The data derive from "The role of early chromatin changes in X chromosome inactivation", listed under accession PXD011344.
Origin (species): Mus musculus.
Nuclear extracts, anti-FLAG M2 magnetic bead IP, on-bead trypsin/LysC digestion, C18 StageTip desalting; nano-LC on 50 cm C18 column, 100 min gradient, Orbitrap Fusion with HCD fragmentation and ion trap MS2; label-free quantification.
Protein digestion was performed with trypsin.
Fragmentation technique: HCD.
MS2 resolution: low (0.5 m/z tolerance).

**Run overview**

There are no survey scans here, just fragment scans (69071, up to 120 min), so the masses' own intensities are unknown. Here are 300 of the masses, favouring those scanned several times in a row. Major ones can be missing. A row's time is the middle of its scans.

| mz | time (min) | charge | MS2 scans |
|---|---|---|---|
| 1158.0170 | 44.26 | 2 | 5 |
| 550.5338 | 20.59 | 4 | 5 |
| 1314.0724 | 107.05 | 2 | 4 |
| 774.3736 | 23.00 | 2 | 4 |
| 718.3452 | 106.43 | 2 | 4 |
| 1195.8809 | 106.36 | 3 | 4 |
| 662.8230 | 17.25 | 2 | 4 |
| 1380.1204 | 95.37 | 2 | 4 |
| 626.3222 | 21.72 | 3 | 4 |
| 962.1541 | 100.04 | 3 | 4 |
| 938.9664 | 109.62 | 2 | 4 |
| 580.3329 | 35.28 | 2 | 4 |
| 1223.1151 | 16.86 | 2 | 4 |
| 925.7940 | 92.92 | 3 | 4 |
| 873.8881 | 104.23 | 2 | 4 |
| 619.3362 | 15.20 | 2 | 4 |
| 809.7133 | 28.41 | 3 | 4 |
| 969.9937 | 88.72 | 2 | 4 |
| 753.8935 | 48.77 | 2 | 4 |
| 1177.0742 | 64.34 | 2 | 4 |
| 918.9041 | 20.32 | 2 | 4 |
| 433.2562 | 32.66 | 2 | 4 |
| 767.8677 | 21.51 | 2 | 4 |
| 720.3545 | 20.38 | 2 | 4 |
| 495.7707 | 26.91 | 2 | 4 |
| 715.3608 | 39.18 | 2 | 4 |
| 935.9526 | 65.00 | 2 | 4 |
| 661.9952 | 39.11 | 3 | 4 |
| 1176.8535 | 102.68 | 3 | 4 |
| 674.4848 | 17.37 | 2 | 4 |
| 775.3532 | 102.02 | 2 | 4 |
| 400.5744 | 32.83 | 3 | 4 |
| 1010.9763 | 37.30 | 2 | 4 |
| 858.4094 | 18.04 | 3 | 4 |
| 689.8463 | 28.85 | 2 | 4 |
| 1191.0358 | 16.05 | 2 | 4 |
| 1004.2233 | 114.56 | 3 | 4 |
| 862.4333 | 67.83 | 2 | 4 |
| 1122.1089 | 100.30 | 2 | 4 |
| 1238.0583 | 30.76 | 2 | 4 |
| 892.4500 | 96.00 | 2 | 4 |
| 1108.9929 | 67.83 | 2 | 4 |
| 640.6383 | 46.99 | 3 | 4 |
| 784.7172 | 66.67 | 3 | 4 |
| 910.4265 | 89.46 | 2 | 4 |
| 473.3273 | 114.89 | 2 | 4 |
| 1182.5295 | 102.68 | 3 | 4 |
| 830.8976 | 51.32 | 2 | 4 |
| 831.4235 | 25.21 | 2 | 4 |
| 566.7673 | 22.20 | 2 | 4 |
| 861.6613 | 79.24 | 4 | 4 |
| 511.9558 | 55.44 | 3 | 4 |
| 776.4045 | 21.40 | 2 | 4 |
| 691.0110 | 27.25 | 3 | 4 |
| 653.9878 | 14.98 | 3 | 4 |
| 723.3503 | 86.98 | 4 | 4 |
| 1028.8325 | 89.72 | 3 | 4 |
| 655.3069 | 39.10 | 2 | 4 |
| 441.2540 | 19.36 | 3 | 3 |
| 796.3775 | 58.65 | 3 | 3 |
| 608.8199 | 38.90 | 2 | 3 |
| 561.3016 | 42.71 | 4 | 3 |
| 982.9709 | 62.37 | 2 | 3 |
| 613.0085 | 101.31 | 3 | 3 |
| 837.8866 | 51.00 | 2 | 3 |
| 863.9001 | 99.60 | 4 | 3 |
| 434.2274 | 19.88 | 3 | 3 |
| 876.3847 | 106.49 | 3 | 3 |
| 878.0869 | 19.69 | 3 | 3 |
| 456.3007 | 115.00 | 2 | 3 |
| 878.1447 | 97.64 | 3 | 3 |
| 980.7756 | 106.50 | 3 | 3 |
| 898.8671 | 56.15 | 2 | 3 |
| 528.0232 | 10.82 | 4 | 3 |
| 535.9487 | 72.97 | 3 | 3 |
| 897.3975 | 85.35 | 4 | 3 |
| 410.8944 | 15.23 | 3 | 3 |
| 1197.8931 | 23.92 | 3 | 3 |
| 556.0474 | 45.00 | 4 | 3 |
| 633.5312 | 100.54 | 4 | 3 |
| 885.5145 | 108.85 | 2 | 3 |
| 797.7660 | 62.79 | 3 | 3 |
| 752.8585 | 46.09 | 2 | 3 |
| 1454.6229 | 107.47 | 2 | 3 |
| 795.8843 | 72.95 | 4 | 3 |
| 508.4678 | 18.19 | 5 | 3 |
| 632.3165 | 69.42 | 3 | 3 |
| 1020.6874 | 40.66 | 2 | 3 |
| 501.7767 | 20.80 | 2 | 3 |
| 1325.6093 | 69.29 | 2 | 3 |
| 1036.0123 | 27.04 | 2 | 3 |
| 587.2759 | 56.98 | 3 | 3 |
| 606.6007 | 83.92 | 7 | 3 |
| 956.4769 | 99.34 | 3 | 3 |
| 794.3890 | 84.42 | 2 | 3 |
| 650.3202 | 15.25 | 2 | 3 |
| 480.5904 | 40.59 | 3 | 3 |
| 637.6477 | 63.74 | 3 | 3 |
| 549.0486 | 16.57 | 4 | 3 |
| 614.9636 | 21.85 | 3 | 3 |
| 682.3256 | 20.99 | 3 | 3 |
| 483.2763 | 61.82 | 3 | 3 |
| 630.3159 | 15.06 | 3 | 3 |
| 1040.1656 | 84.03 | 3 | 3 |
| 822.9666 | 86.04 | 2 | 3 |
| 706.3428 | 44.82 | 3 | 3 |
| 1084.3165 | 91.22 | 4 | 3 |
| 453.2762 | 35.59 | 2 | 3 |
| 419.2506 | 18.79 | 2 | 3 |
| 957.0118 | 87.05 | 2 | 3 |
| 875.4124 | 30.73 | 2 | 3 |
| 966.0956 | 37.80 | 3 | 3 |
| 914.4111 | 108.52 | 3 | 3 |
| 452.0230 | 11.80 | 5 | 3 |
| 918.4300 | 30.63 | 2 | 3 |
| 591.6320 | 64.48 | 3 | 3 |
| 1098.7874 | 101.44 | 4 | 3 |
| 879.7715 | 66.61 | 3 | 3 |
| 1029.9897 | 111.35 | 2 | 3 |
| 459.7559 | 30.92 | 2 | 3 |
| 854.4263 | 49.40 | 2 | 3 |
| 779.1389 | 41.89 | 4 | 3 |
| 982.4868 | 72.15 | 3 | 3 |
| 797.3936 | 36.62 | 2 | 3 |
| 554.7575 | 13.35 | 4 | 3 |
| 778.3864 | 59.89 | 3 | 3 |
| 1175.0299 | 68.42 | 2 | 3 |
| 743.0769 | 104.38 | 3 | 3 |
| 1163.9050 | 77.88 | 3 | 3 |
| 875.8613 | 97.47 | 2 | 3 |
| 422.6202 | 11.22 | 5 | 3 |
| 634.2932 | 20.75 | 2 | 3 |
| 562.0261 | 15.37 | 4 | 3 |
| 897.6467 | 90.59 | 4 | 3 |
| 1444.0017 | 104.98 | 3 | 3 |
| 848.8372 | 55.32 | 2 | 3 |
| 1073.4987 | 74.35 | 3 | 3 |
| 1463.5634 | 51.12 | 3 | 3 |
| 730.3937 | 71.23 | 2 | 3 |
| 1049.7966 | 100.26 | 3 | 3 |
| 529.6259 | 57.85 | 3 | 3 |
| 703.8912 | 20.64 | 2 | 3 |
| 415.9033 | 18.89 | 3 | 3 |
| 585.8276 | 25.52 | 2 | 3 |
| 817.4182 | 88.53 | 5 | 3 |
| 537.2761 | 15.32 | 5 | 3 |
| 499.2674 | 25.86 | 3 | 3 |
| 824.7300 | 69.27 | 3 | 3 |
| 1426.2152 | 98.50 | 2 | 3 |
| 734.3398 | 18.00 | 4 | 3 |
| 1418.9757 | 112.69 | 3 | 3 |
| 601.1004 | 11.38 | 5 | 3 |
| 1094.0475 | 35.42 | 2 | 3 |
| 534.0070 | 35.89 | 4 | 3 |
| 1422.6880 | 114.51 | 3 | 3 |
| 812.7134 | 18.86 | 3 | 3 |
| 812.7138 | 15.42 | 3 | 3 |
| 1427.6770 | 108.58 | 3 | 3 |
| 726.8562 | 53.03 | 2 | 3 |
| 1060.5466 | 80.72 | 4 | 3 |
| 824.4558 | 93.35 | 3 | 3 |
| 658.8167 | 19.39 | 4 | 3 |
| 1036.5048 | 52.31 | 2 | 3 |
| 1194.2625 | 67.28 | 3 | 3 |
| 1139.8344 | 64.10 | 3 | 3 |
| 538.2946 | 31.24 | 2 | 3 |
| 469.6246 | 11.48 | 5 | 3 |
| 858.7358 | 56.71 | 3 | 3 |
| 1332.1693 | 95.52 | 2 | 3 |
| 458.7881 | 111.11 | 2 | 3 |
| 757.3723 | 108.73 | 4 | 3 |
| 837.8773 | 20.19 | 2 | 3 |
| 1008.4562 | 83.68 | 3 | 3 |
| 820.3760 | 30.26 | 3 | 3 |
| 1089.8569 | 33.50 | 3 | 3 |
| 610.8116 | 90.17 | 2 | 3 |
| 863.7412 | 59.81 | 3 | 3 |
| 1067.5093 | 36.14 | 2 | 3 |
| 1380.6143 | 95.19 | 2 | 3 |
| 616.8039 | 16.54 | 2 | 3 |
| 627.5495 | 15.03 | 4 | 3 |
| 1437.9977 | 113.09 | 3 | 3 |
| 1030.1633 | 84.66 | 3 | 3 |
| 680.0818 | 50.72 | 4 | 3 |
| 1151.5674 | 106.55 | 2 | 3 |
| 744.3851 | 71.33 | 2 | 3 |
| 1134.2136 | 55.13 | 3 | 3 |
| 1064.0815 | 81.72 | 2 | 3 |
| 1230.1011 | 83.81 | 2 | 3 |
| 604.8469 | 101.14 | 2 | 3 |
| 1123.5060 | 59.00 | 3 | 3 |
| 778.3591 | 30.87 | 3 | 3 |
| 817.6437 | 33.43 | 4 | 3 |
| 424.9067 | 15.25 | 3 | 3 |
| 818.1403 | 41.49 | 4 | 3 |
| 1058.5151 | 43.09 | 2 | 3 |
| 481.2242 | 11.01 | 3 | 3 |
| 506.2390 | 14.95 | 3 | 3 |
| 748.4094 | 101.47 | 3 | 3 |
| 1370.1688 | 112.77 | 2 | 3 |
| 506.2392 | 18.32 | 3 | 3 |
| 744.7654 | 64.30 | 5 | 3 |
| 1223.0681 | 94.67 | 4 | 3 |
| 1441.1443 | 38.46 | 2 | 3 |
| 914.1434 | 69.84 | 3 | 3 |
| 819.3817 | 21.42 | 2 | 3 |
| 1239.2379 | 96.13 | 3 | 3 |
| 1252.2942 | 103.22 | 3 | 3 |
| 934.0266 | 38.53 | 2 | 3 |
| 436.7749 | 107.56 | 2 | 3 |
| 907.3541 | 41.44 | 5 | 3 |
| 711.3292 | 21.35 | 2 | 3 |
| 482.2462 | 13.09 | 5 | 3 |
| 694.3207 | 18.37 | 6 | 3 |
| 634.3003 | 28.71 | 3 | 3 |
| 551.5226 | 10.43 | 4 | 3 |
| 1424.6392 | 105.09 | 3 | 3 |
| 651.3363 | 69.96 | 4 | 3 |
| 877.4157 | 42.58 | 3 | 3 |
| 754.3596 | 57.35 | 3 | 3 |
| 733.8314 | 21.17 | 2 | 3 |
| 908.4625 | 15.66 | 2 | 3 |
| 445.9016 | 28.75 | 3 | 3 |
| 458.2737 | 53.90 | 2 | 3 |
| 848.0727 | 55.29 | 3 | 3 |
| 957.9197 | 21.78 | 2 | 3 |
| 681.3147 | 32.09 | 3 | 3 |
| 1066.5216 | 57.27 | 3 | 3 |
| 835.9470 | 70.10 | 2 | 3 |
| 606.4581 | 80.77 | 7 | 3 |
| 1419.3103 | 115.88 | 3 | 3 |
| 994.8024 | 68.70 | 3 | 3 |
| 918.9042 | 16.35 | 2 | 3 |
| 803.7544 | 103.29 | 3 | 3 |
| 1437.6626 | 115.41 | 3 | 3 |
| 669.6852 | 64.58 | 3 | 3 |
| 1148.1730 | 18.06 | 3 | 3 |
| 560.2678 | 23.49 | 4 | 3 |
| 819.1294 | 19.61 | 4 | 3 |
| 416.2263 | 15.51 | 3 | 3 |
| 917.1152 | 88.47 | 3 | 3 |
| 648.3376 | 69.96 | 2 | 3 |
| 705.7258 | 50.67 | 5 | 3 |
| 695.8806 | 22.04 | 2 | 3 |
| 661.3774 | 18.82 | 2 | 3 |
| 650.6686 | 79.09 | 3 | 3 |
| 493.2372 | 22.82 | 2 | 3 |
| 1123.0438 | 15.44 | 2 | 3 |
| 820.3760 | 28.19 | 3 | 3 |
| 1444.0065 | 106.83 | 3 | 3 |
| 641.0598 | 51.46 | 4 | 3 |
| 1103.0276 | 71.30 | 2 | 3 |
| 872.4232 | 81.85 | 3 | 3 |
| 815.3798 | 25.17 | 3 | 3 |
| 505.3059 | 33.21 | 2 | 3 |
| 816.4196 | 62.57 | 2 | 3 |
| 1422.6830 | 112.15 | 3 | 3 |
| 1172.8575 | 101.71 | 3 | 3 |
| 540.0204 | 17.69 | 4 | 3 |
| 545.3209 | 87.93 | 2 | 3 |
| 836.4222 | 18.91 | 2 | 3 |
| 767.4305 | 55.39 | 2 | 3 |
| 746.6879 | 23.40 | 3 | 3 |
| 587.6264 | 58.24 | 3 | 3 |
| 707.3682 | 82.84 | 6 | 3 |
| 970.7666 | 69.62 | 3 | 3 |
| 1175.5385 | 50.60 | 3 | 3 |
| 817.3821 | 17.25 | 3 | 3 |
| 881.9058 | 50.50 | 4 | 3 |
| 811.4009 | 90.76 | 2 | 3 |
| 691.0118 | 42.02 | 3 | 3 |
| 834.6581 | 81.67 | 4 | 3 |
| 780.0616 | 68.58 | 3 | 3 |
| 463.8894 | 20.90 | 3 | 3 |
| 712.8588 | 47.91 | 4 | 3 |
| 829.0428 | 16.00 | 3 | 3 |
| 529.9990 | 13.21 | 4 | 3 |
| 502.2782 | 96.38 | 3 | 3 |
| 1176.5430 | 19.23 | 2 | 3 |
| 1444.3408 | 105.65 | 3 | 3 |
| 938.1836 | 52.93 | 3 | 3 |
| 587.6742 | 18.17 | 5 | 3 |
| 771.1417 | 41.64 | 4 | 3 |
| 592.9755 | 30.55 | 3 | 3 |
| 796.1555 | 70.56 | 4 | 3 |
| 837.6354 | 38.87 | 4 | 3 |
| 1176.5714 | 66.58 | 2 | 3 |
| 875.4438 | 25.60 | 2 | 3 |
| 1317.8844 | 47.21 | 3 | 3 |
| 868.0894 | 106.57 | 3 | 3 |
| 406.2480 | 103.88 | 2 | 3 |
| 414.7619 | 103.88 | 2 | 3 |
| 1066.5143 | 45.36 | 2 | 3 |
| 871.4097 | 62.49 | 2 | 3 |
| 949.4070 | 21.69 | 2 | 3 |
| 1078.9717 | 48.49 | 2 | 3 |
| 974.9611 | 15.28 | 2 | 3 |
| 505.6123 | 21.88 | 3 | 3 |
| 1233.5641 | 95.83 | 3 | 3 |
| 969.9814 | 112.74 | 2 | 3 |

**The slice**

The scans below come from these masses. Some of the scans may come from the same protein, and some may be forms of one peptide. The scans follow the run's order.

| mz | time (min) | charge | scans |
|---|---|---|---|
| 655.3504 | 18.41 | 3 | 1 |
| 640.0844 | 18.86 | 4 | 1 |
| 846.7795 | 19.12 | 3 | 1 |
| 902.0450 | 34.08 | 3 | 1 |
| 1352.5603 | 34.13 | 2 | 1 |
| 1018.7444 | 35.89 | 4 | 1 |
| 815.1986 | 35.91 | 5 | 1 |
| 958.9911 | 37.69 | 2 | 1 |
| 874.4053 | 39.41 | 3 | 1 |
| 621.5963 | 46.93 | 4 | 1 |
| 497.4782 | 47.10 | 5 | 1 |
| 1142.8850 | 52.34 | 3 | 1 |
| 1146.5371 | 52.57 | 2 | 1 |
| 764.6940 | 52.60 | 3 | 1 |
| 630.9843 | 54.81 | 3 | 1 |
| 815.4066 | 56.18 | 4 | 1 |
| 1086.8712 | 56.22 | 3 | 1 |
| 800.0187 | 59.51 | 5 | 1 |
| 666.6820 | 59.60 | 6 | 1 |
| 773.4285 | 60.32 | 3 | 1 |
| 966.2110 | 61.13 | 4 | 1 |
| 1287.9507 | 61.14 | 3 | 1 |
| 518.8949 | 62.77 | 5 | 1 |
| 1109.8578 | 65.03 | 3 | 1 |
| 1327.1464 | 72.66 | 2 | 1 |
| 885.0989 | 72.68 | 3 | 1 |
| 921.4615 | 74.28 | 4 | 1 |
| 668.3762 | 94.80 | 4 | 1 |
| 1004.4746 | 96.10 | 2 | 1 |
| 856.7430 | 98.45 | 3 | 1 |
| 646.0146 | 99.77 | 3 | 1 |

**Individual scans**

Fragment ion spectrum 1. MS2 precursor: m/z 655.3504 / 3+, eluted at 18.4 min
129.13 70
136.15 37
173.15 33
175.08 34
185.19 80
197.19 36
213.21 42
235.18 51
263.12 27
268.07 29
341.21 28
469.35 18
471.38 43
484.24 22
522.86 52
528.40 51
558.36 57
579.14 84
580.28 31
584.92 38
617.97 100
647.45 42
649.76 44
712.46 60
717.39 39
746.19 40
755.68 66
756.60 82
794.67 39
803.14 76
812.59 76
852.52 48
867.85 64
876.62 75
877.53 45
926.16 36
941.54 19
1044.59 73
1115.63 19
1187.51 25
Best candidate: IVQLSHVMDSHVSERVK
Est. probability: 99%
Source protein: Pleckstrin homology domain-containing family G member 3 (Plekhg3, Q4VAC9)
Annotated peaks: {"717.39": "y6", "941.54": "y8", "471.38": "y8++", "1187.51": "y10", "712.46": "y12++", "755.68": "y13++", "812.59": "y14++", "876.62": "y15++", "584.92": "y15+++", "926.16": "y16++", "617.97": "y16+++", "213.21": "b2", "341.21": "b3", "129.13": "y1-H2O", "469.35": "y12-H2O+++", "185.19": "a2"}

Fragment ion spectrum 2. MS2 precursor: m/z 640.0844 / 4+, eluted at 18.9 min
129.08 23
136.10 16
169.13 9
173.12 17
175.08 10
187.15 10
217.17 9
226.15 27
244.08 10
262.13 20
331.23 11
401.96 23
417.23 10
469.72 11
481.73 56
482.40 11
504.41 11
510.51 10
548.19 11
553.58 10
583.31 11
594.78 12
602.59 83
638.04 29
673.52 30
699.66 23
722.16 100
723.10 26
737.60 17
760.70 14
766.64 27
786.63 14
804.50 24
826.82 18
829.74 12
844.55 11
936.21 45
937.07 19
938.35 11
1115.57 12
Best candidate: FNSLPKPDSEPAAPVGYKRPGSSR
Est. probability: 99%
Source protein: Pleckstrin homology domain-containing family G member 3 (Plekhg3, Q4VAC9)
Annotated peaks: {"175.08": "y1", "504.41": "y9++", "602.59": "y11++", "638.04": "y12++", "673.52": "y13++", "722.16": "y14++", "481.73": "y14+++", "786.63": "y15++", "936.21": "y18++", "699.66": "y20+++", "1115.57": "b10", "244.08": "b2-H2O or y2-H2O", "262.13": "y2 or b2", "331.23": "b3-H2O or y3-H2O", "804.50": "b16++ or y23+++", "136.10": "immonium Y"}

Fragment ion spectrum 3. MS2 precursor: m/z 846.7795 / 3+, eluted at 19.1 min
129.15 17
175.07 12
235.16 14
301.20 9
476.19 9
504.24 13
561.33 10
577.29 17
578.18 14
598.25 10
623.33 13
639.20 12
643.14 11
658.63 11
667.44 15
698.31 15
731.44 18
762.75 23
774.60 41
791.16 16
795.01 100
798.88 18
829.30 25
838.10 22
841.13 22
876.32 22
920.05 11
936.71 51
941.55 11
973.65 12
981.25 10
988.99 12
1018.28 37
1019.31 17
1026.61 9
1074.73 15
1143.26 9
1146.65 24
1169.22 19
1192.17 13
Best candidate: GVPHLYPEGVSKQPLHVSTEAHR
Est. probability: 90%
Source protein: Protein TANC1 (Tanc1, Q0VGY8)
Annotated peaks: {"175.07": "y1", "1146.65": "y10", "1018.28": "y18++", "1074.73": "y19++", "1143.26": "y20++", "762.75": "y20+++", "504.24": "b5", "667.44": "b6", "920.05": "b17++", "129.15": "a2", "795.01": "y14++ or y21+++", "936.71": "y17++ or y8", "841.13": "precursor-H2O+++"}

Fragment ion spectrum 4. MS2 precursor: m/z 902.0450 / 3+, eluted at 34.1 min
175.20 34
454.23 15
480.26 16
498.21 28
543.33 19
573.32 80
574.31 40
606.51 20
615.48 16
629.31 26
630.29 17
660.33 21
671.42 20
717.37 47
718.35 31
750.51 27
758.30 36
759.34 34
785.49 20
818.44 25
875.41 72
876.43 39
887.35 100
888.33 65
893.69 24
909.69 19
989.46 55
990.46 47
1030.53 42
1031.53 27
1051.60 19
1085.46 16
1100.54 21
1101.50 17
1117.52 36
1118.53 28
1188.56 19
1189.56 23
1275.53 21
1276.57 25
Best candidate: DSHSAMEEPTGSEASAQNGTGSPWDR
Est. probability: 99%
Source protein: Pleckstrin homology domain-containing family G member 3 (Plekhg3, Q4VAC9)
Annotated peaks: {"175.20": "y1", "573.32": "y4", "660.33": "y5", "717.37": "y6", "818.44": "y7", "875.41": "y8", "989.46": "y9", "1117.52": "y10", "1188.56": "y11", "1275.53": "y12", "909.69": "y18++", "498.21": "b5", "629.31": "b6", "758.30": "b7", "887.35": "b8", "1085.46": "b10", "543.33": "b10++", "615.48": "b12++", "1100.54": "y10-NH3", "480.26": "b5-H2O", "785.49": "b16-H2O++", "574.31": "y4 M+1", "876.43": "y8 M+1", "888.33": "b8 M+1", "1101.50": "y10-NH3 M+1", "1118.53": "y10 M+1"}

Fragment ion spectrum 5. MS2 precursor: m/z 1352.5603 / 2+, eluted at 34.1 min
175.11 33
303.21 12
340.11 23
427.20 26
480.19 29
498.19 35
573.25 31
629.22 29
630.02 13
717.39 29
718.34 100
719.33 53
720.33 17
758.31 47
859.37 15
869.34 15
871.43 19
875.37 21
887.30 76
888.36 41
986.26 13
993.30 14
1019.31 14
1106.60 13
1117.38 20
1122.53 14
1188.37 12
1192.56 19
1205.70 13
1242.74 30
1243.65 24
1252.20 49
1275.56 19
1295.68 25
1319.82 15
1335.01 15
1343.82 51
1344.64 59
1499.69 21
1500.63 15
Same neutral mass as scan 4, at another charge and at about the same time. Shared peaks include scan 4's b7, b8, y1, y4, y6, y8, y10 and y12.
Best candidate: DSHSAMEEPTGSEASAQNGTGSPWDR
Est. probability: 99%
Source protein: Pleckstrin homology domain-containing family G member 3 (Plekhg3, Q4VAC9)
Annotated peaks: {"175.11": "y1", "573.25": "y4", "717.39": "y6", "875.37": "y8", "1117.38": "y10", "1275.56": "y12", "340.11": "b3", "427.20": "b4", "498.19": "b5", "629.22": "b6", "758.31": "b7", "887.30": "b8", "1242.74": "y24-H2O++", "480.19": "b5-H2O", "869.34": "b8-H2O", "859.37": "a8", "1343.82": "precursor-H2O++", "630.02": "b6 M+1", "888.36": "b8 M+1"}

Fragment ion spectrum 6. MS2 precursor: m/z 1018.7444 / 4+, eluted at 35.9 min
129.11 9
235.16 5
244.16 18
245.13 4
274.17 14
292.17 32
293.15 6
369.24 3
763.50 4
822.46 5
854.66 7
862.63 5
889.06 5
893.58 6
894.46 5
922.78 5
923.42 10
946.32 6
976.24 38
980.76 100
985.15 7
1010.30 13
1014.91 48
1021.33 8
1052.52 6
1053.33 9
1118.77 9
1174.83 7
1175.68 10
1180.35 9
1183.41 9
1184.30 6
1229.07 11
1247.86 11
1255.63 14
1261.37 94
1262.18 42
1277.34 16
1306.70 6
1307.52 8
Best candidate: GPHPSSTVGLEEDSGKESSSPVALKGQGQGFQASAEYQPK
Est. probability: 90%
Source protein: Pleckstrin homology domain-containing family G member 3 (Plekhg3, Q4VAC9)
Annotated peaks: {"244.16": "y2", "822.46": "y7", "893.58": "y8", "1021.33": "y9", "862.63": "y16++", "1052.52": "y20++", "1183.41": "y23++", "1247.86": "y24++", "1261.37": "y37+++", "292.17": "b3", "763.50": "b8", "854.66": "b17++", "985.15": "b20++", "1118.77": "b23++", "1180.35": "b36+++", "1277.34": "b38+++", "129.11": "y1-H2O", "274.17": "b3-H2O", "976.24": "b20-H2O++"}

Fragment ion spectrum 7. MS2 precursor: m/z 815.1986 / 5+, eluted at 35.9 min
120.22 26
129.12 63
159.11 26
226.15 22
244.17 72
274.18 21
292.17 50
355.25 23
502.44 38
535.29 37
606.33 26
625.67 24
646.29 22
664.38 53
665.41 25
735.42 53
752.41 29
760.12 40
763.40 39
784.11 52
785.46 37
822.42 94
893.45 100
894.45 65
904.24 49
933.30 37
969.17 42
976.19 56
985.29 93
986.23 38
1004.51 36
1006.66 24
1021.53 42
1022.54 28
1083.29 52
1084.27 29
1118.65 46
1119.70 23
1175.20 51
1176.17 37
The same neutral mass as scan 6, at another charge and at about the same time. Recurring here: scan 6's b3, b8, b20++, b23++, y2, y7, y8 and y9.
Best candidate: GPHPSSTVGLEEDSGKESSSPVALKGQGQGFQASAEYQPK
Est. probability: 90%
Source protein: Pleckstrin homology domain-containing family G member 3 (Plekhg3, Q4VAC9)
Annotated peaks: {"244.17": "y2", "535.29": "y4", "735.42": "y6", "822.42": "y7", "893.45": "y8", "1021.53": "y9", "760.12": "y22+++", "292.17": "b3", "763.40": "b8", "985.29": "b20++", "1083.29": "b22++", "1118.65": "b23++", "1175.20": "b24++", "784.11": "b24+++", "969.17": "b30+++", "129.12": "y1-H2O", "226.15": "y2-H2O", "355.25": "y3-NH3", "274.18": "b3-H2O", "646.29": "b7-H2O or y5-H2O", "664.38": "y5 or b7", "120.22": "immonium F", "894.45": "y8 M+1", "1022.54": "y9 M+1"}

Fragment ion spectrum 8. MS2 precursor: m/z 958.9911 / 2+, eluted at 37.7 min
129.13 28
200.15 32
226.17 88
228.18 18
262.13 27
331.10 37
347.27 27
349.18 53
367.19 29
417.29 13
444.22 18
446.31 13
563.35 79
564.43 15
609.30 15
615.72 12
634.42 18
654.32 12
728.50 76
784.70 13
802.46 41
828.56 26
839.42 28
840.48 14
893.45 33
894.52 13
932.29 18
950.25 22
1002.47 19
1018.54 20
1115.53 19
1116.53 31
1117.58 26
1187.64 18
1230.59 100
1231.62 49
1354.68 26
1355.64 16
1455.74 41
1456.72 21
Best candidate: FNSLPKPDSEPAAPVGYK
Est. probability: 99%
Source protein: Pleckstrin homology domain-containing family G member 3 (Plekhg3, Q4VAC9)
Annotated peaks: {"367.19": "y3", "563.35": "y5", "634.42": "y6", "802.46": "y8", "1018.54": "y10", "1230.59": "y12", "615.72": "y12++", "1455.74": "y14", "728.50": "y14++", "828.56": "y16++", "262.13": "b2", "349.18": "b3", "1115.53": "b10", "1354.68": "b13", "129.13": "y1-H2O", "1116.53": "y11-NH3", "331.10": "b3-H2O", "444.22": "b4-H2O", "950.25": "precursor-H2O++", "564.43": "y5 M+1", "1117.58": "y11-NH3 M+1", "1231.62": "y12 M+1", "1355.64": "b13 M+1", "1456.72": "y14 M+1"}

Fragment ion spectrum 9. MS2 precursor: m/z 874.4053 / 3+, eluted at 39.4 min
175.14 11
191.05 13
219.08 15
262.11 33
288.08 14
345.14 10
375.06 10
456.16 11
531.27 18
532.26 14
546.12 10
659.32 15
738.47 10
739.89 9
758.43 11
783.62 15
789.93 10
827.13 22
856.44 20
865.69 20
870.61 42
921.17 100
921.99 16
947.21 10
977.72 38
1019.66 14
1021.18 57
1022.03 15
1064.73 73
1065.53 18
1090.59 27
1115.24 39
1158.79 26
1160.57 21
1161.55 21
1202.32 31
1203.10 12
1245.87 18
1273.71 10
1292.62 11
Best candidate: MSSSTSSLTSSSSVSDGFKVQGPDSR
Est. probability: 99%
Source protein: Protein TANC1 (Tanc1, Q0VGY8)
Annotated peaks: {"175.14": "y1", "262.11": "y2", "531.27": "y5", "659.32": "y6", "758.43": "y7", "1090.59": "y10", "1292.62": "y12", "739.89": "y14++", "783.62": "y15++", "827.13": "y16++", "870.61": "y17++", "921.17": "y18++", "977.72": "y19++", "1021.18": "y20++", "1064.73": "y21++", "1115.24": "y22++", "1158.79": "y23++", "1202.32": "y24++", "1245.87": "y25++", "219.08": "b2", "456.16": "y4-H2O", "288.08": "b3-H2O", "375.06": "b4-H2O", "191.05": "a2"}

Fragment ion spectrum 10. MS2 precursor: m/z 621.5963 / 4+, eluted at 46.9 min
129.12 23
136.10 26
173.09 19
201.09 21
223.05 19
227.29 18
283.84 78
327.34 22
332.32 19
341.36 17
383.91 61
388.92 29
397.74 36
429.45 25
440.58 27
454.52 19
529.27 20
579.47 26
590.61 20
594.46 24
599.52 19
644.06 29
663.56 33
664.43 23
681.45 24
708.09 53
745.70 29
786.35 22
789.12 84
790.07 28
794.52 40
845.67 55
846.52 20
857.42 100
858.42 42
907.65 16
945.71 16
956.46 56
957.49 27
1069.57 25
Best candidate: RKPVLSLLSYEQLVAQEHGTSK
Est. probability: 99%
Source protein: Pleckstrin homology domain-containing family G member 3 (Plekhg3, Q4VAC9)
Annotated peaks: {"529.27": "y5", "786.35": "y7", "857.42": "y8", "429.45": "y8++", "956.46": "y9", "1069.57": "y10", "599.52": "y11++", "745.70": "y13++", "789.12": "y14++", "845.67": "y15++", "945.71": "y17++", "594.46": "b5", "681.45": "b6", "341.36": "b6++", "794.52": "b7", "397.74": "b7++", "907.65": "b8", "454.52": "b8++", "579.47": "b10++", "644.06": "b11++", "708.09": "b12++", "129.12": "a1 or y1-H2O", "663.56": "y12++ or b6-H2O", "136.10": "immonium Y", "858.42": "y8 M+1", "957.49": "y9 M+1"}

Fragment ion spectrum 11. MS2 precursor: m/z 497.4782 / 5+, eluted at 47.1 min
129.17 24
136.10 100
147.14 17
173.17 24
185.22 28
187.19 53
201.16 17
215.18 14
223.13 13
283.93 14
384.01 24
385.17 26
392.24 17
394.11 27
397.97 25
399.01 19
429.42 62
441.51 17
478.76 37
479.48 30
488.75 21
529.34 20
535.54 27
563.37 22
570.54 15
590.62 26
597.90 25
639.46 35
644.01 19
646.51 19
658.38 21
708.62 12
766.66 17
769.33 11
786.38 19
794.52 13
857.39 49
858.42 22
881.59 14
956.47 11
Same neutral mass as scan 10, at another charge and at about the same time. Recurring here: scan 10's b7, b7++, b11++, y5, y7, y8, y8++ and y9.
Best candidate: RKPVLSLLSYEQLVAQEHGTSK
Est. probability: 90%
Source protein: Pleckstrin homology domain-containing family G member 3 (Plekhg3, Q4VAC9)
Annotated peaks: {"147.14": "y1", "392.24": "y4", "529.34": "y5", "658.38": "y6", "786.38": "y7", "857.39": "y8", "429.42": "y8++", "956.47": "y9", "478.76": "y9++", "535.54": "y10++", "794.52": "b7", "397.97": "b7++", "644.01": "b11++", "769.33": "y7-NH3", "129.17": "a1 or y1-H2O", "136.10": "immonium Y", "858.42": "y8 M+1"}

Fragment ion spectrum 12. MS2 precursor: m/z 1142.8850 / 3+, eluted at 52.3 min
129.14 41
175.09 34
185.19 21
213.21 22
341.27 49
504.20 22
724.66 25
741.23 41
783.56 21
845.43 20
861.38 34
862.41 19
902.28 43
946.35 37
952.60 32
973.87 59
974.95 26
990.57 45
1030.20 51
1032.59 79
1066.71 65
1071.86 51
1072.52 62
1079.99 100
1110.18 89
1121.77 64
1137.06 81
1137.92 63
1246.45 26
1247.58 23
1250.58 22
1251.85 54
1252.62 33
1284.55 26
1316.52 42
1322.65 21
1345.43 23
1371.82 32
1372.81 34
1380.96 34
Best candidate: VLQYYQESEKPEELGSVTVQKEYSSSFDR at M+1
Est. probability: 85%
Lower-ranked matches: another sequence or form (prob. 15%)
Source protein: Mitochondrial carrier homolog 2 (Mtch2, Q791V5)
Annotated peaks: {"175.09": "y1", "861.38": "y7", "1246.45": "y10", "1345.43": "y11", "845.43": "y15++", "902.28": "y16++", "1079.99": "y19++", "1251.85": "y22++", "1316.52": "y23++", "1071.86": "y27+++", "213.21": "b2", "341.27": "b3", "504.20": "b4", "1250.58": "b10-H2O", "185.19": "a2", "990.57": "y8 or b17++", "862.41": "y7 M+1", "1247.58": "y10 M+1"}

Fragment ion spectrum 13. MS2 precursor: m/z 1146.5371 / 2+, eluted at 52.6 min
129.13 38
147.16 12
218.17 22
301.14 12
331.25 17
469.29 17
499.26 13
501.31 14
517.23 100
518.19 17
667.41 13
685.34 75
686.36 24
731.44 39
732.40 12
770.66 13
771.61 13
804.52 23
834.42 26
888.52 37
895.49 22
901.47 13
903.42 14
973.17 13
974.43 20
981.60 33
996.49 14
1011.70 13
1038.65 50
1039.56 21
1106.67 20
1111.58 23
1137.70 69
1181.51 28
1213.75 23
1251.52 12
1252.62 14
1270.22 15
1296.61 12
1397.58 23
Best candidate: TDKGDPAPITDAEFCPSSEIAK
Est. probability: 99%
Source protein: Pleckstrin homology domain-containing family G member 3 (Plekhg3, Q4VAC9)
Annotated peaks: {"147.16": "y1", "218.17": "y2", "331.25": "y3", "731.44": "y7", "834.42": "y8", "1181.51": "y11", "1296.61": "y12", "1397.58": "y13", "804.52": "y15++", "888.52": "y17++", "974.43": "y19++", "1038.65": "y20++", "517.23": "b5", "685.34": "b7", "895.49": "b9", "996.49": "b10", "1111.58": "b11", "129.13": "y1-H2O", "499.26": "b5-H2O", "667.41": "b7-H2O", "981.60": "y9 or b19++", "1137.70": "precursor-H2O++", "518.19": "b5 M+1", "686.36": "b7 M+1", "732.40": "y7 M+1"}

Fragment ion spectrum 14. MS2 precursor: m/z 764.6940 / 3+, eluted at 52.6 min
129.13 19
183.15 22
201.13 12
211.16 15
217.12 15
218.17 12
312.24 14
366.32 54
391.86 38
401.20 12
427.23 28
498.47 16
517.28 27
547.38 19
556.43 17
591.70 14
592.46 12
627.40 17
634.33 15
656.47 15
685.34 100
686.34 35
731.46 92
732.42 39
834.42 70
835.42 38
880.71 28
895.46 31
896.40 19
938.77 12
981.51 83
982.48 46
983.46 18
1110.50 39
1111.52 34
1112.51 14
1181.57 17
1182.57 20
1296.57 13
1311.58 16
Same neutral mass as scan 13, at another charge and at about the same time. Shared peaks include scan 13's b5, b7, b9, y2, y7, y8, y11 and y12.
Best candidate: TDKGDPAPITDAEFCPSSEIAK
Est. probability: 99%
Source protein: Pleckstrin homology domain-containing family G member 3 (Plekhg3, Q4VAC9)
Annotated peaks: {"218.17": "y2", "634.33": "y6", "731.46": "y7", "366.32": "y7++", "834.42": "y8", "981.51": "y9", "1110.50": "y10", "1181.57": "y11", "1296.57": "y12", "217.12": "b2", "517.28": "b5", "685.34": "b7", "391.86": "b8++", "895.46": "b9", "556.43": "b11++", "1182.57": "b12", "1311.58": "b13", "656.47": "b13++", "129.13": "y1-H2O", "201.13": "y2-NH3", "547.38": "y5 or b11-H2O++", "591.70": "b12++ or y11++", "686.34": "b7 M+1", "732.42": "y7 M+1", "835.42": "y8 M+1", "896.40": "b9 M+1", "982.48": "y9 M+1"}

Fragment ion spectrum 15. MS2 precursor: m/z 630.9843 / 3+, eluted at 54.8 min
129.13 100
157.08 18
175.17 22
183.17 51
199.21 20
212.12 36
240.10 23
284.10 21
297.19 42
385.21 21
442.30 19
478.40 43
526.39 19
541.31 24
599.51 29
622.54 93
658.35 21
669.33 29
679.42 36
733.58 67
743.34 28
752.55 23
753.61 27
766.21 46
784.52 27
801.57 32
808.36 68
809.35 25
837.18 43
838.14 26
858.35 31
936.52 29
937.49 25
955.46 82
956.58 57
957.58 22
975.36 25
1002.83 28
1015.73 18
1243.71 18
Best candidate: RLDFFEKPDYEYLR
Est. probability: 95%
Source protein: Casein kinase I isoform gamma-1 (Csnk1g1, Q8BTH8)
Annotated peaks: {"175.17": "y1", "743.34": "y5", "858.35": "y6", "955.46": "y7", "478.40": "y7++", "541.31": "y12+++", "385.21": "b3", "679.42": "b5", "808.36": "b6", "936.52": "b7", "157.08": "y1-H2O", "129.13": "a1", "809.35": "b6 M+1", "956.58": "y7 M+1"}

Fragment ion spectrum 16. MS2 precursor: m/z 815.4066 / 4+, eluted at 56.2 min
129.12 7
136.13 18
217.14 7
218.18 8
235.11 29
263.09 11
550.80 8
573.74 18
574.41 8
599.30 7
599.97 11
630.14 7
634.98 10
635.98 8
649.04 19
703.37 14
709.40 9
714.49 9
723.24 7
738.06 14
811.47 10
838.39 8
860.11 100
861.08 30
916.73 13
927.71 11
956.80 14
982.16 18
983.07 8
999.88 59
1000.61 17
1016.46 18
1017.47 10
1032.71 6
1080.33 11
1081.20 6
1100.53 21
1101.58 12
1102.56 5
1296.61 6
Best candidate: YVESPRVPGDPVMIPFGEGSKPSEPSATEAK
Est. probability: 99%
Source protein: Protein TANC1 (Tanc1, Q0VGY8)
Annotated peaks: {"218.18": "y2", "703.37": "y7", "1016.46": "y10", "709.40": "y14++", "738.06": "y15++", "811.47": "y16++", "860.11": "y17++", "573.74": "y17+++", "916.73": "y18++", "982.16": "y19++", "1080.33": "y21++", "927.71": "y27+++", "956.80": "y28+++", "999.88": "y29+++", "263.09": "b2", "1100.53": "b10", "550.80": "b10++", "599.30": "b11++", "1296.61": "b12", "649.04": "b12++", "129.12": "y1-H2O", "235.11": "a2", "714.49": "b13++ or b6-H2O", "136.13": "immonium Y", "1017.47": "y10 M+1", "1101.58": "b10 M+1"}

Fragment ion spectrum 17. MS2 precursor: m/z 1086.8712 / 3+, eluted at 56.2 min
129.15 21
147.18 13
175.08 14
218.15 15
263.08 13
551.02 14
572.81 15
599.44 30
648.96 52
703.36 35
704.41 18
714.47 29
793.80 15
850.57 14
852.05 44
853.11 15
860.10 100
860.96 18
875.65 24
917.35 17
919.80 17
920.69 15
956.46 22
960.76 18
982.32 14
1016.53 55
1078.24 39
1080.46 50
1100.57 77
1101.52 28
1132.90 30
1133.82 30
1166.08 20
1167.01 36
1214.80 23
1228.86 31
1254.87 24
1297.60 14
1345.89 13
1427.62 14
Same neutral mass as scan 16, in a different charge state and at about the same time. The peaks in common include that scan's b12++, y2, y7, y10, y17++, y19++, y21++ and y28+++.
Best candidate: YVESPRVPGDPVMIPFGEGSKPSEPSATEAK
Est. probability: 90%
Source protein: Protein TANC1 (Tanc1, Q0VGY8)
Annotated peaks: {"147.18": "y1", "218.15": "y2", "703.36": "y7", "1016.53": "y10", "572.81": "y11++", "860.10": "y17++", "982.32": "y19++", "1080.46": "y21++", "1166.08": "y23++", "1214.80": "y24++", "956.46": "y28+++", "263.08": "b2", "1100.57": "b10", "551.02": "b10++", "599.44": "b11++", "648.96": "b12++", "1427.62": "b13", "129.15": "y1-H2O", "714.47": "b13++ or b6-H2O", "704.41": "y7 M+1", "1101.52": "b10 M+1"}

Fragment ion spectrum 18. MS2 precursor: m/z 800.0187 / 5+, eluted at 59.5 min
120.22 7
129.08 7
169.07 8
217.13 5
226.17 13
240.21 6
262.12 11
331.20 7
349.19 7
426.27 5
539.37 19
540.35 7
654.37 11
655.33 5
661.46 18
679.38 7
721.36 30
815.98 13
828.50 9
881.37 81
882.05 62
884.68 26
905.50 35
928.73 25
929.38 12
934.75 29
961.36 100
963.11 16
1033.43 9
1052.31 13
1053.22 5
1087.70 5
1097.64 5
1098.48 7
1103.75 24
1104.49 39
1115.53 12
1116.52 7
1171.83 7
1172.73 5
Best candidate: FNSLPKPDSEPAAPVGYKRPGSSRPASWTLFDLPGPR at M+1
Est. probability: 90%
Source protein: Pleckstrin homology domain-containing family G member 3 (Plekhg3, Q4VAC9)
Annotated peaks: {"426.27": "y4", "539.37": "y5", "654.37": "y6", "815.98": "y22+++", "928.73": "y26+++", "1103.75": "y31+++", "262.12": "b2", "349.19": "b3", "1115.53": "b10", "331.20": "b3-H2O", "1098.48": "b10-NH3", "881.37": "y24+++ or b8-H2O", "540.35": "y5 M+1", "655.33": "y6 M+1", "1116.52": "b10 M+1"}

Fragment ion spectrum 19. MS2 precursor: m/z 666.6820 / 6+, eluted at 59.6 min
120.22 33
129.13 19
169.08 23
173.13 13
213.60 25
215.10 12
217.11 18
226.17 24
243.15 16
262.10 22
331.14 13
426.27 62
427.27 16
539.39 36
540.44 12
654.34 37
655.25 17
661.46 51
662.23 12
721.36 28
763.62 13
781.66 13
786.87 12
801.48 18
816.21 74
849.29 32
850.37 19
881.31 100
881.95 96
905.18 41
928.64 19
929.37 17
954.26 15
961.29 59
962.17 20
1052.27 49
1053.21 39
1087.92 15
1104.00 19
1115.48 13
Best candidate: FNSLPKPDSEPAAPVGYKRPGSSRPASWTLFDLPGPR
Est. probability: 90%
Source protein: Pleckstrin homology domain-containing family G member 3 (Plekhg3, Q4VAC9)
Annotated peaks: {"426.27": "y4", "213.60": "y4++", "539.39": "y5", "654.34": "y6", "801.48": "y7", "816.21": "y22+++", "881.31": "y24+++", "905.18": "y25+++", "928.64": "y26+++", "961.29": "y27+++", "262.10": "b2", "1115.48": "b10", "331.14": "b3-H2O", "120.22": "immonium F", "427.27": "y4 M+1", "540.44": "y5 M+1", "655.25": "y6 M+1"}

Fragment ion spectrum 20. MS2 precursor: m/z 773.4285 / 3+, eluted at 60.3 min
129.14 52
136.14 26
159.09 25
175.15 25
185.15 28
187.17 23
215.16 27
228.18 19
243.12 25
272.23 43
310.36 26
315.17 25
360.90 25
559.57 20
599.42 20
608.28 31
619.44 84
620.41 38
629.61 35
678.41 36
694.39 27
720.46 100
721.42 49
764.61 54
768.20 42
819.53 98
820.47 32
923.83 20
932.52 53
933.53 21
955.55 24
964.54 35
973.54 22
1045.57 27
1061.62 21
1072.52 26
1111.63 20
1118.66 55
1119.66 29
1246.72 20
Best candidate: ELVKELSSSVQGELVTPLHPR
Est. probability: 99%
Source protein: Pleckstrin homology domain-containing family G member 3 (Plekhg3, Q4VAC9)
Annotated peaks: {"175.15": "y1", "272.23": "y2", "619.44": "y5", "310.36": "y5++", "720.46": "y6", "360.90": "y6++", "819.53": "y7", "932.52": "y8", "1061.62": "y9", "1118.66": "y10", "1246.72": "y11", "243.12": "b2", "599.42": "b5", "973.54": "b9", "629.61": "b12++", "215.16": "a2", "955.55": "b9-H2O or b18++", "1072.52": "b10 or b20++", "620.41": "y5 M+1", "721.42": "y6 M+1", "820.47": "y7 M+1", "933.53": "y8 M+1", "1119.66": "y10 M+1"}

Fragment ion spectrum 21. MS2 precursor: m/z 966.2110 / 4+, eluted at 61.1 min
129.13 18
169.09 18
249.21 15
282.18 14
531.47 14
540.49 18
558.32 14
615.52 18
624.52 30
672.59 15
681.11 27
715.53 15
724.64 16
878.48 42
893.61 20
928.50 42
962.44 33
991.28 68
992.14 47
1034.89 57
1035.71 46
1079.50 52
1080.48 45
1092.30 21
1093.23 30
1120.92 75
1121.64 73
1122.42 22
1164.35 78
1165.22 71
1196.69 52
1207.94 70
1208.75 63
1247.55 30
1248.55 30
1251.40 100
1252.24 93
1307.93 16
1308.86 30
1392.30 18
Best candidate: KEAGGDFGSETPALSSSGDSPVN[Deamidated]SLSTTEDTYRVSLAK
Est. probability: 30%
Lower-ranked matches: another sequence or form (prob. 70%)
Source protein: Protein TANC1 (Tanc1, Q0VGY8), if the peptide is right
Annotated peaks: {"893.61": "y16++", "1034.89": "y19++", "1092.30": "y20++", "1120.92": "y21++", "1164.35": "y22++", "1207.94": "y23++", "1251.40": "y24++", "1307.93": "y25++", "1392.30": "y27++", "928.50": "y27+++", "558.32": "b6", "1079.50": "b11", "540.49": "b11++", "1247.55": "b13", "624.52": "b13++", "681.11": "b14++", "724.64": "b15++", "1196.69": "b25++", "129.13": "y1-H2O", "531.47": "b11-H2O++", "615.52": "b13-H2O++", "715.53": "b15-H2O++"}

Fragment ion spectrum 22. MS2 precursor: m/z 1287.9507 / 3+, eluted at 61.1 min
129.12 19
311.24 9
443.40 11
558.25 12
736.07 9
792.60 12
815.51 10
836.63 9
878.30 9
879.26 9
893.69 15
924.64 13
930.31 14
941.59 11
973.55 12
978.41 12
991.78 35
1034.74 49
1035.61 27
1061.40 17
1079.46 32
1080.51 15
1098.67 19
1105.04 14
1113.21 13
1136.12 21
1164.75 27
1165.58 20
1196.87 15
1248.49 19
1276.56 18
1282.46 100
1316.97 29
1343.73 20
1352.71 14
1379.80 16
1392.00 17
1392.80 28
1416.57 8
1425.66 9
Best candidate: KEAGGDFGSETPALSSSGDSPVNSLSTTEDTYRVSLAK at M+1
Est. probability: 75%
Lower-ranked matches: KEAGGDFGSETPALSSSGDSPVN[Deamidated]SLSTTEDTYRVSLAK (prob. 10%); another sequence or form (prob. 15%)
Source protein: Protein TANC1 (Tanc1, Q0VGY8)
Annotated peaks under the best match: {"836.63": "y7", "1282.46": "y11", "736.07": "y13++", "792.60": "y14++", "1034.74": "y19++", "1392.00": "y27++", "443.40": "b5", "558.25": "b6", "978.41": "b10", "1079.46": "b11", "129.12": "y1-H2O", "311.24": "b3-H2O", "1061.40": "b11-H2O", "1080.51": "b11 M+1"}

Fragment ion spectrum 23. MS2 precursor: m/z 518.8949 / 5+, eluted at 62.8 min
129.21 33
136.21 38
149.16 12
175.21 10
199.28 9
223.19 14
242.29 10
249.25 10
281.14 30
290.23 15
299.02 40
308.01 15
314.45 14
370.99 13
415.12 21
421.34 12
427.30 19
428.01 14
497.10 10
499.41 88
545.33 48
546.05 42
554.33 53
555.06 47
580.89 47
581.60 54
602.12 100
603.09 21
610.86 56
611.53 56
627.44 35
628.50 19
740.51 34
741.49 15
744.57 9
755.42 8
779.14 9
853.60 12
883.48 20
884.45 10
Best candidate: DRQELLQHSLPLGSYLLKPVQR
Est. probability: 99%
Source protein: Pleckstrin homology domain-containing family G member 3 (Plekhg3, Q4VAC9)
Annotated peaks: {"175.21": "y1", "499.41": "y4", "627.44": "y5", "314.45": "y5++", "740.51": "y6", "370.99": "y6++", "853.60": "y7", "427.30": "y7++", "580.89": "y10++", "755.42": "b6", "883.48": "b7", "554.33": "b9++", "610.86": "b10++", "744.57": "b13++", "779.14": "b14-H2O++", "136.21": "immonium Y", "741.49": "y6 M+1", "884.45": "b7 M+1"}

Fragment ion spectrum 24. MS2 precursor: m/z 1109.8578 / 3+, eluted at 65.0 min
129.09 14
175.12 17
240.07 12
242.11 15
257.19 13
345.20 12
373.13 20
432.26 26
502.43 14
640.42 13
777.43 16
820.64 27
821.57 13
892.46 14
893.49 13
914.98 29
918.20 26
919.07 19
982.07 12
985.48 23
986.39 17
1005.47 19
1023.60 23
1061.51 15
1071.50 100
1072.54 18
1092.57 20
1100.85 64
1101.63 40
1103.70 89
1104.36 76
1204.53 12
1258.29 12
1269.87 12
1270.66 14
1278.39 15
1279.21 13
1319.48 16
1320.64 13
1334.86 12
Best candidate: DSGIIATITSSSENDDRSGSSLEWNRDGSLR at M+2
Est. probability: 60%
Lower-ranked matches: another sequence or form (prob. 40%)
Source protein: Protein TANC1 (Tanc1, Q0VGY8), if the peptide is right
Annotated peaks: {"175.12": "y1", "432.26": "y4", "502.43": "y8++", "918.20": "y16++", "1278.39": "y23++", "1334.86": "y24++", "373.13": "b4", "1023.60": "y18-H2O++", "242.11": "b3-H2O", "640.42": "b7-H2O", "345.20": "a4", "985.48": "y8-H2O or y27+++"}

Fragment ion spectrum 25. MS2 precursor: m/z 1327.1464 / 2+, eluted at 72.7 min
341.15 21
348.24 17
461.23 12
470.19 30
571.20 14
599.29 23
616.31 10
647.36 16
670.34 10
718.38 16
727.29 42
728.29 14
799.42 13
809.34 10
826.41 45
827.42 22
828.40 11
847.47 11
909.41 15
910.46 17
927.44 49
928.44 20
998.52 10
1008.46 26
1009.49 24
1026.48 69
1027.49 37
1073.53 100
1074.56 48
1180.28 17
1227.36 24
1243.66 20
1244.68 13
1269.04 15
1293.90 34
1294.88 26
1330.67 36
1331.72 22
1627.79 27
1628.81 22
Best candidate: VTPDQEEQVPSISGLPEEAGELSGGK
Est. probability: 99%
Source protein: Pleckstrin homology domain-containing family G member 3 (Plekhg3, Q4VAC9)
Annotated peaks: {"348.24": "y4", "461.23": "y5", "647.36": "y7", "718.38": "y8", "847.47": "y9", "1073.53": "y11", "1243.66": "y13", "1330.67": "y14", "1627.79": "y17", "1227.36": "y24++", "670.34": "b6", "799.42": "b7", "927.44": "b8", "1026.48": "b9", "909.41": "b8-H2O", "910.46": "b8-NH3", "1008.46": "b9-H2O", "998.52": "a9", "928.44": "b8 M+1", "1027.49": "b9 M+1", "1074.56": "y11 M+1", "1244.68": "y13 M+1", "1331.72": "y14 M+1", "1628.81": "y17 M+1"}

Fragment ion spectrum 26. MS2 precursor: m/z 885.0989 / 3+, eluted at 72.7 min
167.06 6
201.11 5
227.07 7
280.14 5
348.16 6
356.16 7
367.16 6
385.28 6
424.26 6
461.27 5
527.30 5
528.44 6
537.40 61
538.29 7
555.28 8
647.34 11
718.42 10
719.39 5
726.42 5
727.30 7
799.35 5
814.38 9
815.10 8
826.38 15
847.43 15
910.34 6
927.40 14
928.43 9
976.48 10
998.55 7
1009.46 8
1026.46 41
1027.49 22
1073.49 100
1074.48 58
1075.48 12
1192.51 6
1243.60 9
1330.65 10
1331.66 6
The same neutral mass as scan 25, at another charge and at about the same time. The peaks in common include scan 25's y4, y5, y7, y8, y9, y11, y13 and y14.
Best candidate: VTPDQEEQVPSISGLPEEAGELSGGK
Est. probability: 99%
Source protein: Pleckstrin homology domain-containing family G member 3 (Plekhg3, Q4VAC9)
Annotated peaks: {"348.16": "y4", "461.27": "y5", "647.34": "y7", "718.42": "y8", "847.43": "y9", "424.26": "y9++", "976.48": "y10", "1073.49": "y11", "537.40": "y11++", "1243.60": "y13", "1330.65": "y14", "814.38": "y17++", "201.11": "b2", "799.35": "b7", "927.40": "b8", "1026.46": "b9", "280.14": "b3-H2O", "910.34": "b8-NH3", "1009.46": "b9-NH3", "1192.51": "b11-H2O", "385.28": "a4", "998.55": "a9", "719.39": "y8 M+1", "928.43": "b8 M+1", "1027.49": "b9 M+1", "1074.48": "y11 M+1", "1331.66": "y14 M+1"}

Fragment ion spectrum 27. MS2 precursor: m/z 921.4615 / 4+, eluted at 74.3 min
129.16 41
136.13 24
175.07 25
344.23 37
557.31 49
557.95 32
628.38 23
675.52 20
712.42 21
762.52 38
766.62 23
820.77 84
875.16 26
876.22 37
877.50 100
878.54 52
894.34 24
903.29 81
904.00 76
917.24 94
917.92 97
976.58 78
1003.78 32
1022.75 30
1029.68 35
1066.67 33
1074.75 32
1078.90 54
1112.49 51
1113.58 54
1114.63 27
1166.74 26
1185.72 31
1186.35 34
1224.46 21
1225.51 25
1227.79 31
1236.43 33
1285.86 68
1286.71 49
Best candidate: KGYTFDYAYDWVGRPIPTPVGSVHVDSGASAITR
Est. probability: 99%
Source protein: Casein kinase I isoform gamma-1 (Csnk1g1, Q8BTH8)
Annotated peaks: {"675.52": "y7", "762.52": "y8", "877.50": "y9", "976.58": "y10", "1113.58": "y11", "557.31": "y11++", "876.22": "y18++", "820.77": "y24+++", "1029.68": "y29+++", "1112.49": "y31+++", "1166.74": "y32+++", "1185.72": "y33+++", "712.42": "b6", "875.16": "b7", "1224.46": "b10", "1236.43": "b22++", "1285.86": "b23++", "903.29": "b24+++", "1003.78": "b27+++", "1022.75": "b28+++", "175.07": "y1 or b3++", "917.24": "precursor-H2O++++", "136.13": "immonium Y", "878.54": "y9 M+1"}

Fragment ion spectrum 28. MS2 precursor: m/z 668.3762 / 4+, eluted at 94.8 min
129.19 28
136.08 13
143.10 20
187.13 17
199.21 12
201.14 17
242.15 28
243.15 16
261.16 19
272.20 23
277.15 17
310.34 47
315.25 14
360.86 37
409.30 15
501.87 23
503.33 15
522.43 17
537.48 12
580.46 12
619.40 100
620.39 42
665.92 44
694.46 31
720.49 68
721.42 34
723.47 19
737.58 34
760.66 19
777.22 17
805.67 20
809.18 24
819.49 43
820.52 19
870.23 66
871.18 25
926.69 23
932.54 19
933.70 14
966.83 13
Best candidate: ELKELVKE[Dehydrated]LSSSVQGELVTPLHPR
Est. probability: 25%
Lower-ranked matches: ELKE[Dehydrated]LVKELSSSVQGELVTPLHPR (prob. 20%); ELKELVKELS[Dehydrated]SSVQGELVTPLHPR (prob. 20%); ELKELVKELSS[Dehydrated]SVQGELVTPLHPR (prob. 5%); another sequence or form (prob. 30%)
Source protein: Pleckstrin homology domain-containing family G member 3 (Plekhg3, Q4VAC9), if the peptide is right
Annotated peaks under the best match: {"272.20": "y2", "409.30": "y3", "522.43": "y4", "619.40": "y5", "310.34": "y5++", "720.49": "y6", "360.86": "y6++", "819.49": "y7", "932.54": "y8", "760.66": "y14++", "777.22": "b14++", "805.67": "b15++", "537.48": "b15+++", "870.23": "b16++", "580.46": "b16+++", "926.69": "b17++", "694.46": "b6-H2O", "620.39": "y5 M+1", "721.42": "y6 M+1", "820.52": "y7 M+1", "933.70": "y8 M+1"}

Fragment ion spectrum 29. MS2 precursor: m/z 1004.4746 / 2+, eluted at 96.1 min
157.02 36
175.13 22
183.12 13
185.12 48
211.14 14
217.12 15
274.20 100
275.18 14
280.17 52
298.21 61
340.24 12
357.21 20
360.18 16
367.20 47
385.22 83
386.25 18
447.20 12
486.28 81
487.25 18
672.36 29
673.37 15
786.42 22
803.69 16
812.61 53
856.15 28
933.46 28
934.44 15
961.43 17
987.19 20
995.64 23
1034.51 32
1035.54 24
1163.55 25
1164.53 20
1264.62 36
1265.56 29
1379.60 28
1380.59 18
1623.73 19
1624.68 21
Best candidate: SPLSPFDTETFNWPDVR
Est. probability: 99%
Source protein: Pleckstrin homology domain-containing family G member 3 (Plekhg3, Q4VAC9)
Annotated peaks: {"175.13": "y1", "274.20": "y2", "486.28": "y4", "672.36": "y5", "786.42": "y6", "933.46": "y7", "1034.51": "y8", "1163.55": "y9", "1264.62": "y10", "1379.60": "y11", "1623.73": "y13", "812.61": "y13++", "856.15": "y14++", "961.43": "y16++", "185.12": "b2", "298.21": "b3", "385.22": "b4", "280.17": "b3-H2O", "367.20": "b4-H2O", "157.02": "a2", "357.21": "a4", "995.64": "precursor-H2O++", "386.25": "b4 M+1", "487.25": "y4 M+1", "673.37": "y5 M+1", "934.44": "y7 M+1", "1035.54": "y8 M+1", "1164.53": "y9 M+1", "1265.56": "y10 M+1", "1380.59": "y11 M+1", "1624.68": "y13 M+1"}

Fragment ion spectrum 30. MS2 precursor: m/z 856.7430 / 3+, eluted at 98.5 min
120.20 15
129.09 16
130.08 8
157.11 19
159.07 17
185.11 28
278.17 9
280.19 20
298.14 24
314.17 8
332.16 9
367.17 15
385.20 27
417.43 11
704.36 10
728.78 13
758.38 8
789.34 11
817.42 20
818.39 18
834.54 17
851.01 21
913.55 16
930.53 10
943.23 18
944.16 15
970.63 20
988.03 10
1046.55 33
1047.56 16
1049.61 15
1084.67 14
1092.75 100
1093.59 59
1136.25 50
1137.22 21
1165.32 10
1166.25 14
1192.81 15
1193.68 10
Against scan 29, the neutral mass is about 560.27 Da heavier. Shared peaks include scan 29's b2, b3 and b4. Shifted by that mass, divided by the ion's charge: that scan's y2 to 834.54 (y7 here), y4 to 1046.55 (y9 here), y13++ to 1092.75 (y18++ here), y14++ to 1136.25 (y19++ here).
Best candidate: SPLSPFDTETFNWPDVRELCSK
Est. probability: 90%
Source protein: Pleckstrin homology domain-containing family G member 3 (Plekhg3, Q4VAC9)
Annotated peaks: {"834.54": "y7", "1046.55": "y9", "970.63": "y16++", "1092.75": "y18++", "728.78": "y18+++", "1136.25": "y19++", "1192.81": "y20++", "185.11": "b2", "298.14": "b3", "385.20": "b4", "129.09": "y1-H2O", "280.19": "b3-H2O", "367.17": "b4-H2O", "157.11": "a2", "817.42": "y7-NH3 or a8", "851.01": "precursor-H2O+++", "120.20": "immonium F", "159.07": "immonium W"}

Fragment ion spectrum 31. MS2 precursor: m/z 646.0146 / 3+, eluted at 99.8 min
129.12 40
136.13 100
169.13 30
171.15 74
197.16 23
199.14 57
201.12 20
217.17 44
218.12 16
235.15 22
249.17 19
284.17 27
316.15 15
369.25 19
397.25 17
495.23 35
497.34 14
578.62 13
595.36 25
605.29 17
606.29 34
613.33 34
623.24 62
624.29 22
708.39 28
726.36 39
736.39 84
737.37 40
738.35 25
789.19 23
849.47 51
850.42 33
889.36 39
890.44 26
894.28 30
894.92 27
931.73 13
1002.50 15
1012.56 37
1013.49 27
Best candidate: VVPVSLSELYLLQCNMK
Est. probability: 90%
Source protein: Protein TANC1 (Tanc1, Q0VGY8)
Annotated peaks: {"495.23": "y4", "623.24": "y5", "736.39": "y6", "849.47": "y7", "1012.56": "y8", "199.14": "b2", "595.36": "b6", "129.12": "y1-H2O", "605.29": "y5-H2O", "606.29": "y5-NH3", "397.25": "b8-H2O++", "171.15": "a2", "136.13": "immonium Y", "624.29": "y5 M+1", "737.37": "y6 M+1", "850.42": "y7 M+1", "1013.49": "y8 M+1"}

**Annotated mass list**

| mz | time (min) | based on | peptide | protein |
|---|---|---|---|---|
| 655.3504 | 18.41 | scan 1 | IVQLSHVMDSHVSERVK | Plekhg3 |
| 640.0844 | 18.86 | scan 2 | FNSLPKPDSEPAAPVGYKRPGSSR | Plekhg3 |
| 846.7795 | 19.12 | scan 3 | GVPHLYPEGVSKQPLHVSTEAHR | Tanc1 |
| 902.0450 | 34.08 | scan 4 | DSHSAMEEPTGSEASAQNGTGSPWDR | Plekhg3 |
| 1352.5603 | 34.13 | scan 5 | DSHSAMEEPTGSEASAQNGTGSPWDR | Plekhg3 |
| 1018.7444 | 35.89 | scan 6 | GPHPSSTVGLEEDSGKESSSPVALKGQGQGFQASAEYQPK | Plekhg3 |
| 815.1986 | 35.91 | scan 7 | GPHPSSTVGLEEDSGKESSSPVALKGQGQGFQASAEYQPK | Plekhg3 |
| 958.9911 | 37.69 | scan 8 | FNSLPKPDSEPAAPVGYK | Plekhg3 |
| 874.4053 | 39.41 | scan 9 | MSSSTSSLTSSSSVSDGFKVQGPDSR | Tanc1 |
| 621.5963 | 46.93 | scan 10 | RKPVLSLLSYEQLVAQEHGTSK | Plekhg3 |
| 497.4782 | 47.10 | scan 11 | RKPVLSLLSYEQLVAQEHGTSK | Plekhg3 |
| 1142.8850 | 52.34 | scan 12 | VLQYYQESEKPEELGSVTVQKEYSSSFDR at M+1 | Mtch2 |
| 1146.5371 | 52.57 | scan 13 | TDKGDPAPITDAEFCPSSEIAK | Plekhg3 |
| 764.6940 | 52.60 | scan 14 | TDKGDPAPITDAEFCPSSEIAK | Plekhg3 |
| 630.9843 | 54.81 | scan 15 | RLDFFEKPDYEYLR | Csnk1g1 |
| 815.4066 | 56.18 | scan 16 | YVESPRVPGDPVMIPFGEGSKPSEPSATEAK | Tanc1 |
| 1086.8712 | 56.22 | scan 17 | YVESPRVPGDPVMIPFGEGSKPSEPSATEAK | Tanc1 |
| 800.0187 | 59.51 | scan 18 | FNSLPKPDSEPAAPVGYKRPGSSRPASWTLFDLPGPR at M+1 | Plekhg3 |
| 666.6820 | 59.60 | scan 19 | FNSLPKPDSEPAAPVGYKRPGSSRPASWTLFDLPGPR | Plekhg3 |
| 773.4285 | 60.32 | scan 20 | ELVKELSSSVQGELVTPLHPR | Plekhg3 |
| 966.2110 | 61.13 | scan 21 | KEAGGDFGSETPALSSSGDSPVN[Deamidated]SLSTTEDTYRVSLAK (only a guess) | Tanc1, if the peptide is right |
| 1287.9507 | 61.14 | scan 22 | KEAGGDFGSETPALSSSGDSPVNSLSTTEDTYRVSLAK at M+1 (uncertain) | Tanc1 |
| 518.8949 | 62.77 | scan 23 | DRQELLQHSLPLGSYLLKPVQR | Plekhg3 |
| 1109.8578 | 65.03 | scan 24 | DSGIIATITSSSENDDRSGSSLEWNRDGSLR at M+2 (uncertain) | Tanc1, if the peptide is right |
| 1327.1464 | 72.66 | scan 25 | VTPDQEEQVPSISGLPEEAGELSGGK | Plekhg3 |
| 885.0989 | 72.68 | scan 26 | VTPDQEEQVPSISGLPEEAGELSGGK | Plekhg3 |
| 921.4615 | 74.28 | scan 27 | KGYTFDYAYDWVGRPIPTPVGSVHVDSGASAITR | Csnk1g1 |
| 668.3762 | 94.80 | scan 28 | ELKELVKE[Dehydrated]LSSSVQGELVTPLHPR (only a guess) | Plekhg3, if the peptide is right |
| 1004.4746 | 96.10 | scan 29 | SPLSPFDTETFNWPDVR | Plekhg3 |
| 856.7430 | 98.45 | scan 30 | SPLSPFDTETFNWPDVRELCSK | Plekhg3 |
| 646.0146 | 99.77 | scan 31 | VVPVSLSELYLLQCNMK | Tanc1 |

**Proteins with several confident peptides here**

- Scans 1, 2, 4, 5, 6, 7, 8, 10, 11, 13, 14, 18, 19, 20, 23, 25, 26, 29 and 30: 13 peptides of Pleckstrin homology domain-containing family G member 3 (Plekhg3, Q4VAC9). These scans cover residues 31-56, 209-230, 878-936, 1006-1043, 1072-1097, 1100-1121, 1155-1176 and 1272-1311 of its 1341 residues. Scan 28 may belong here too.
- Scans 3, 9, 16, 17, 22 and 31: 5 peptides of Protein TANC1 (Tanc1, Q0VGY8). These scans cover residues 18-55, 91-121, 725-741, 1672-1697 and 1817-1839 of its 1856 residues. Scans 21 and 24 may belong here too.
- Scans 15 and 27: 2 peptides of Casein kinase I isoform gamma-1 (Csnk1g1, Q8BTH8). These scans cover residues 295-308 and 318-351 of its 459 residues.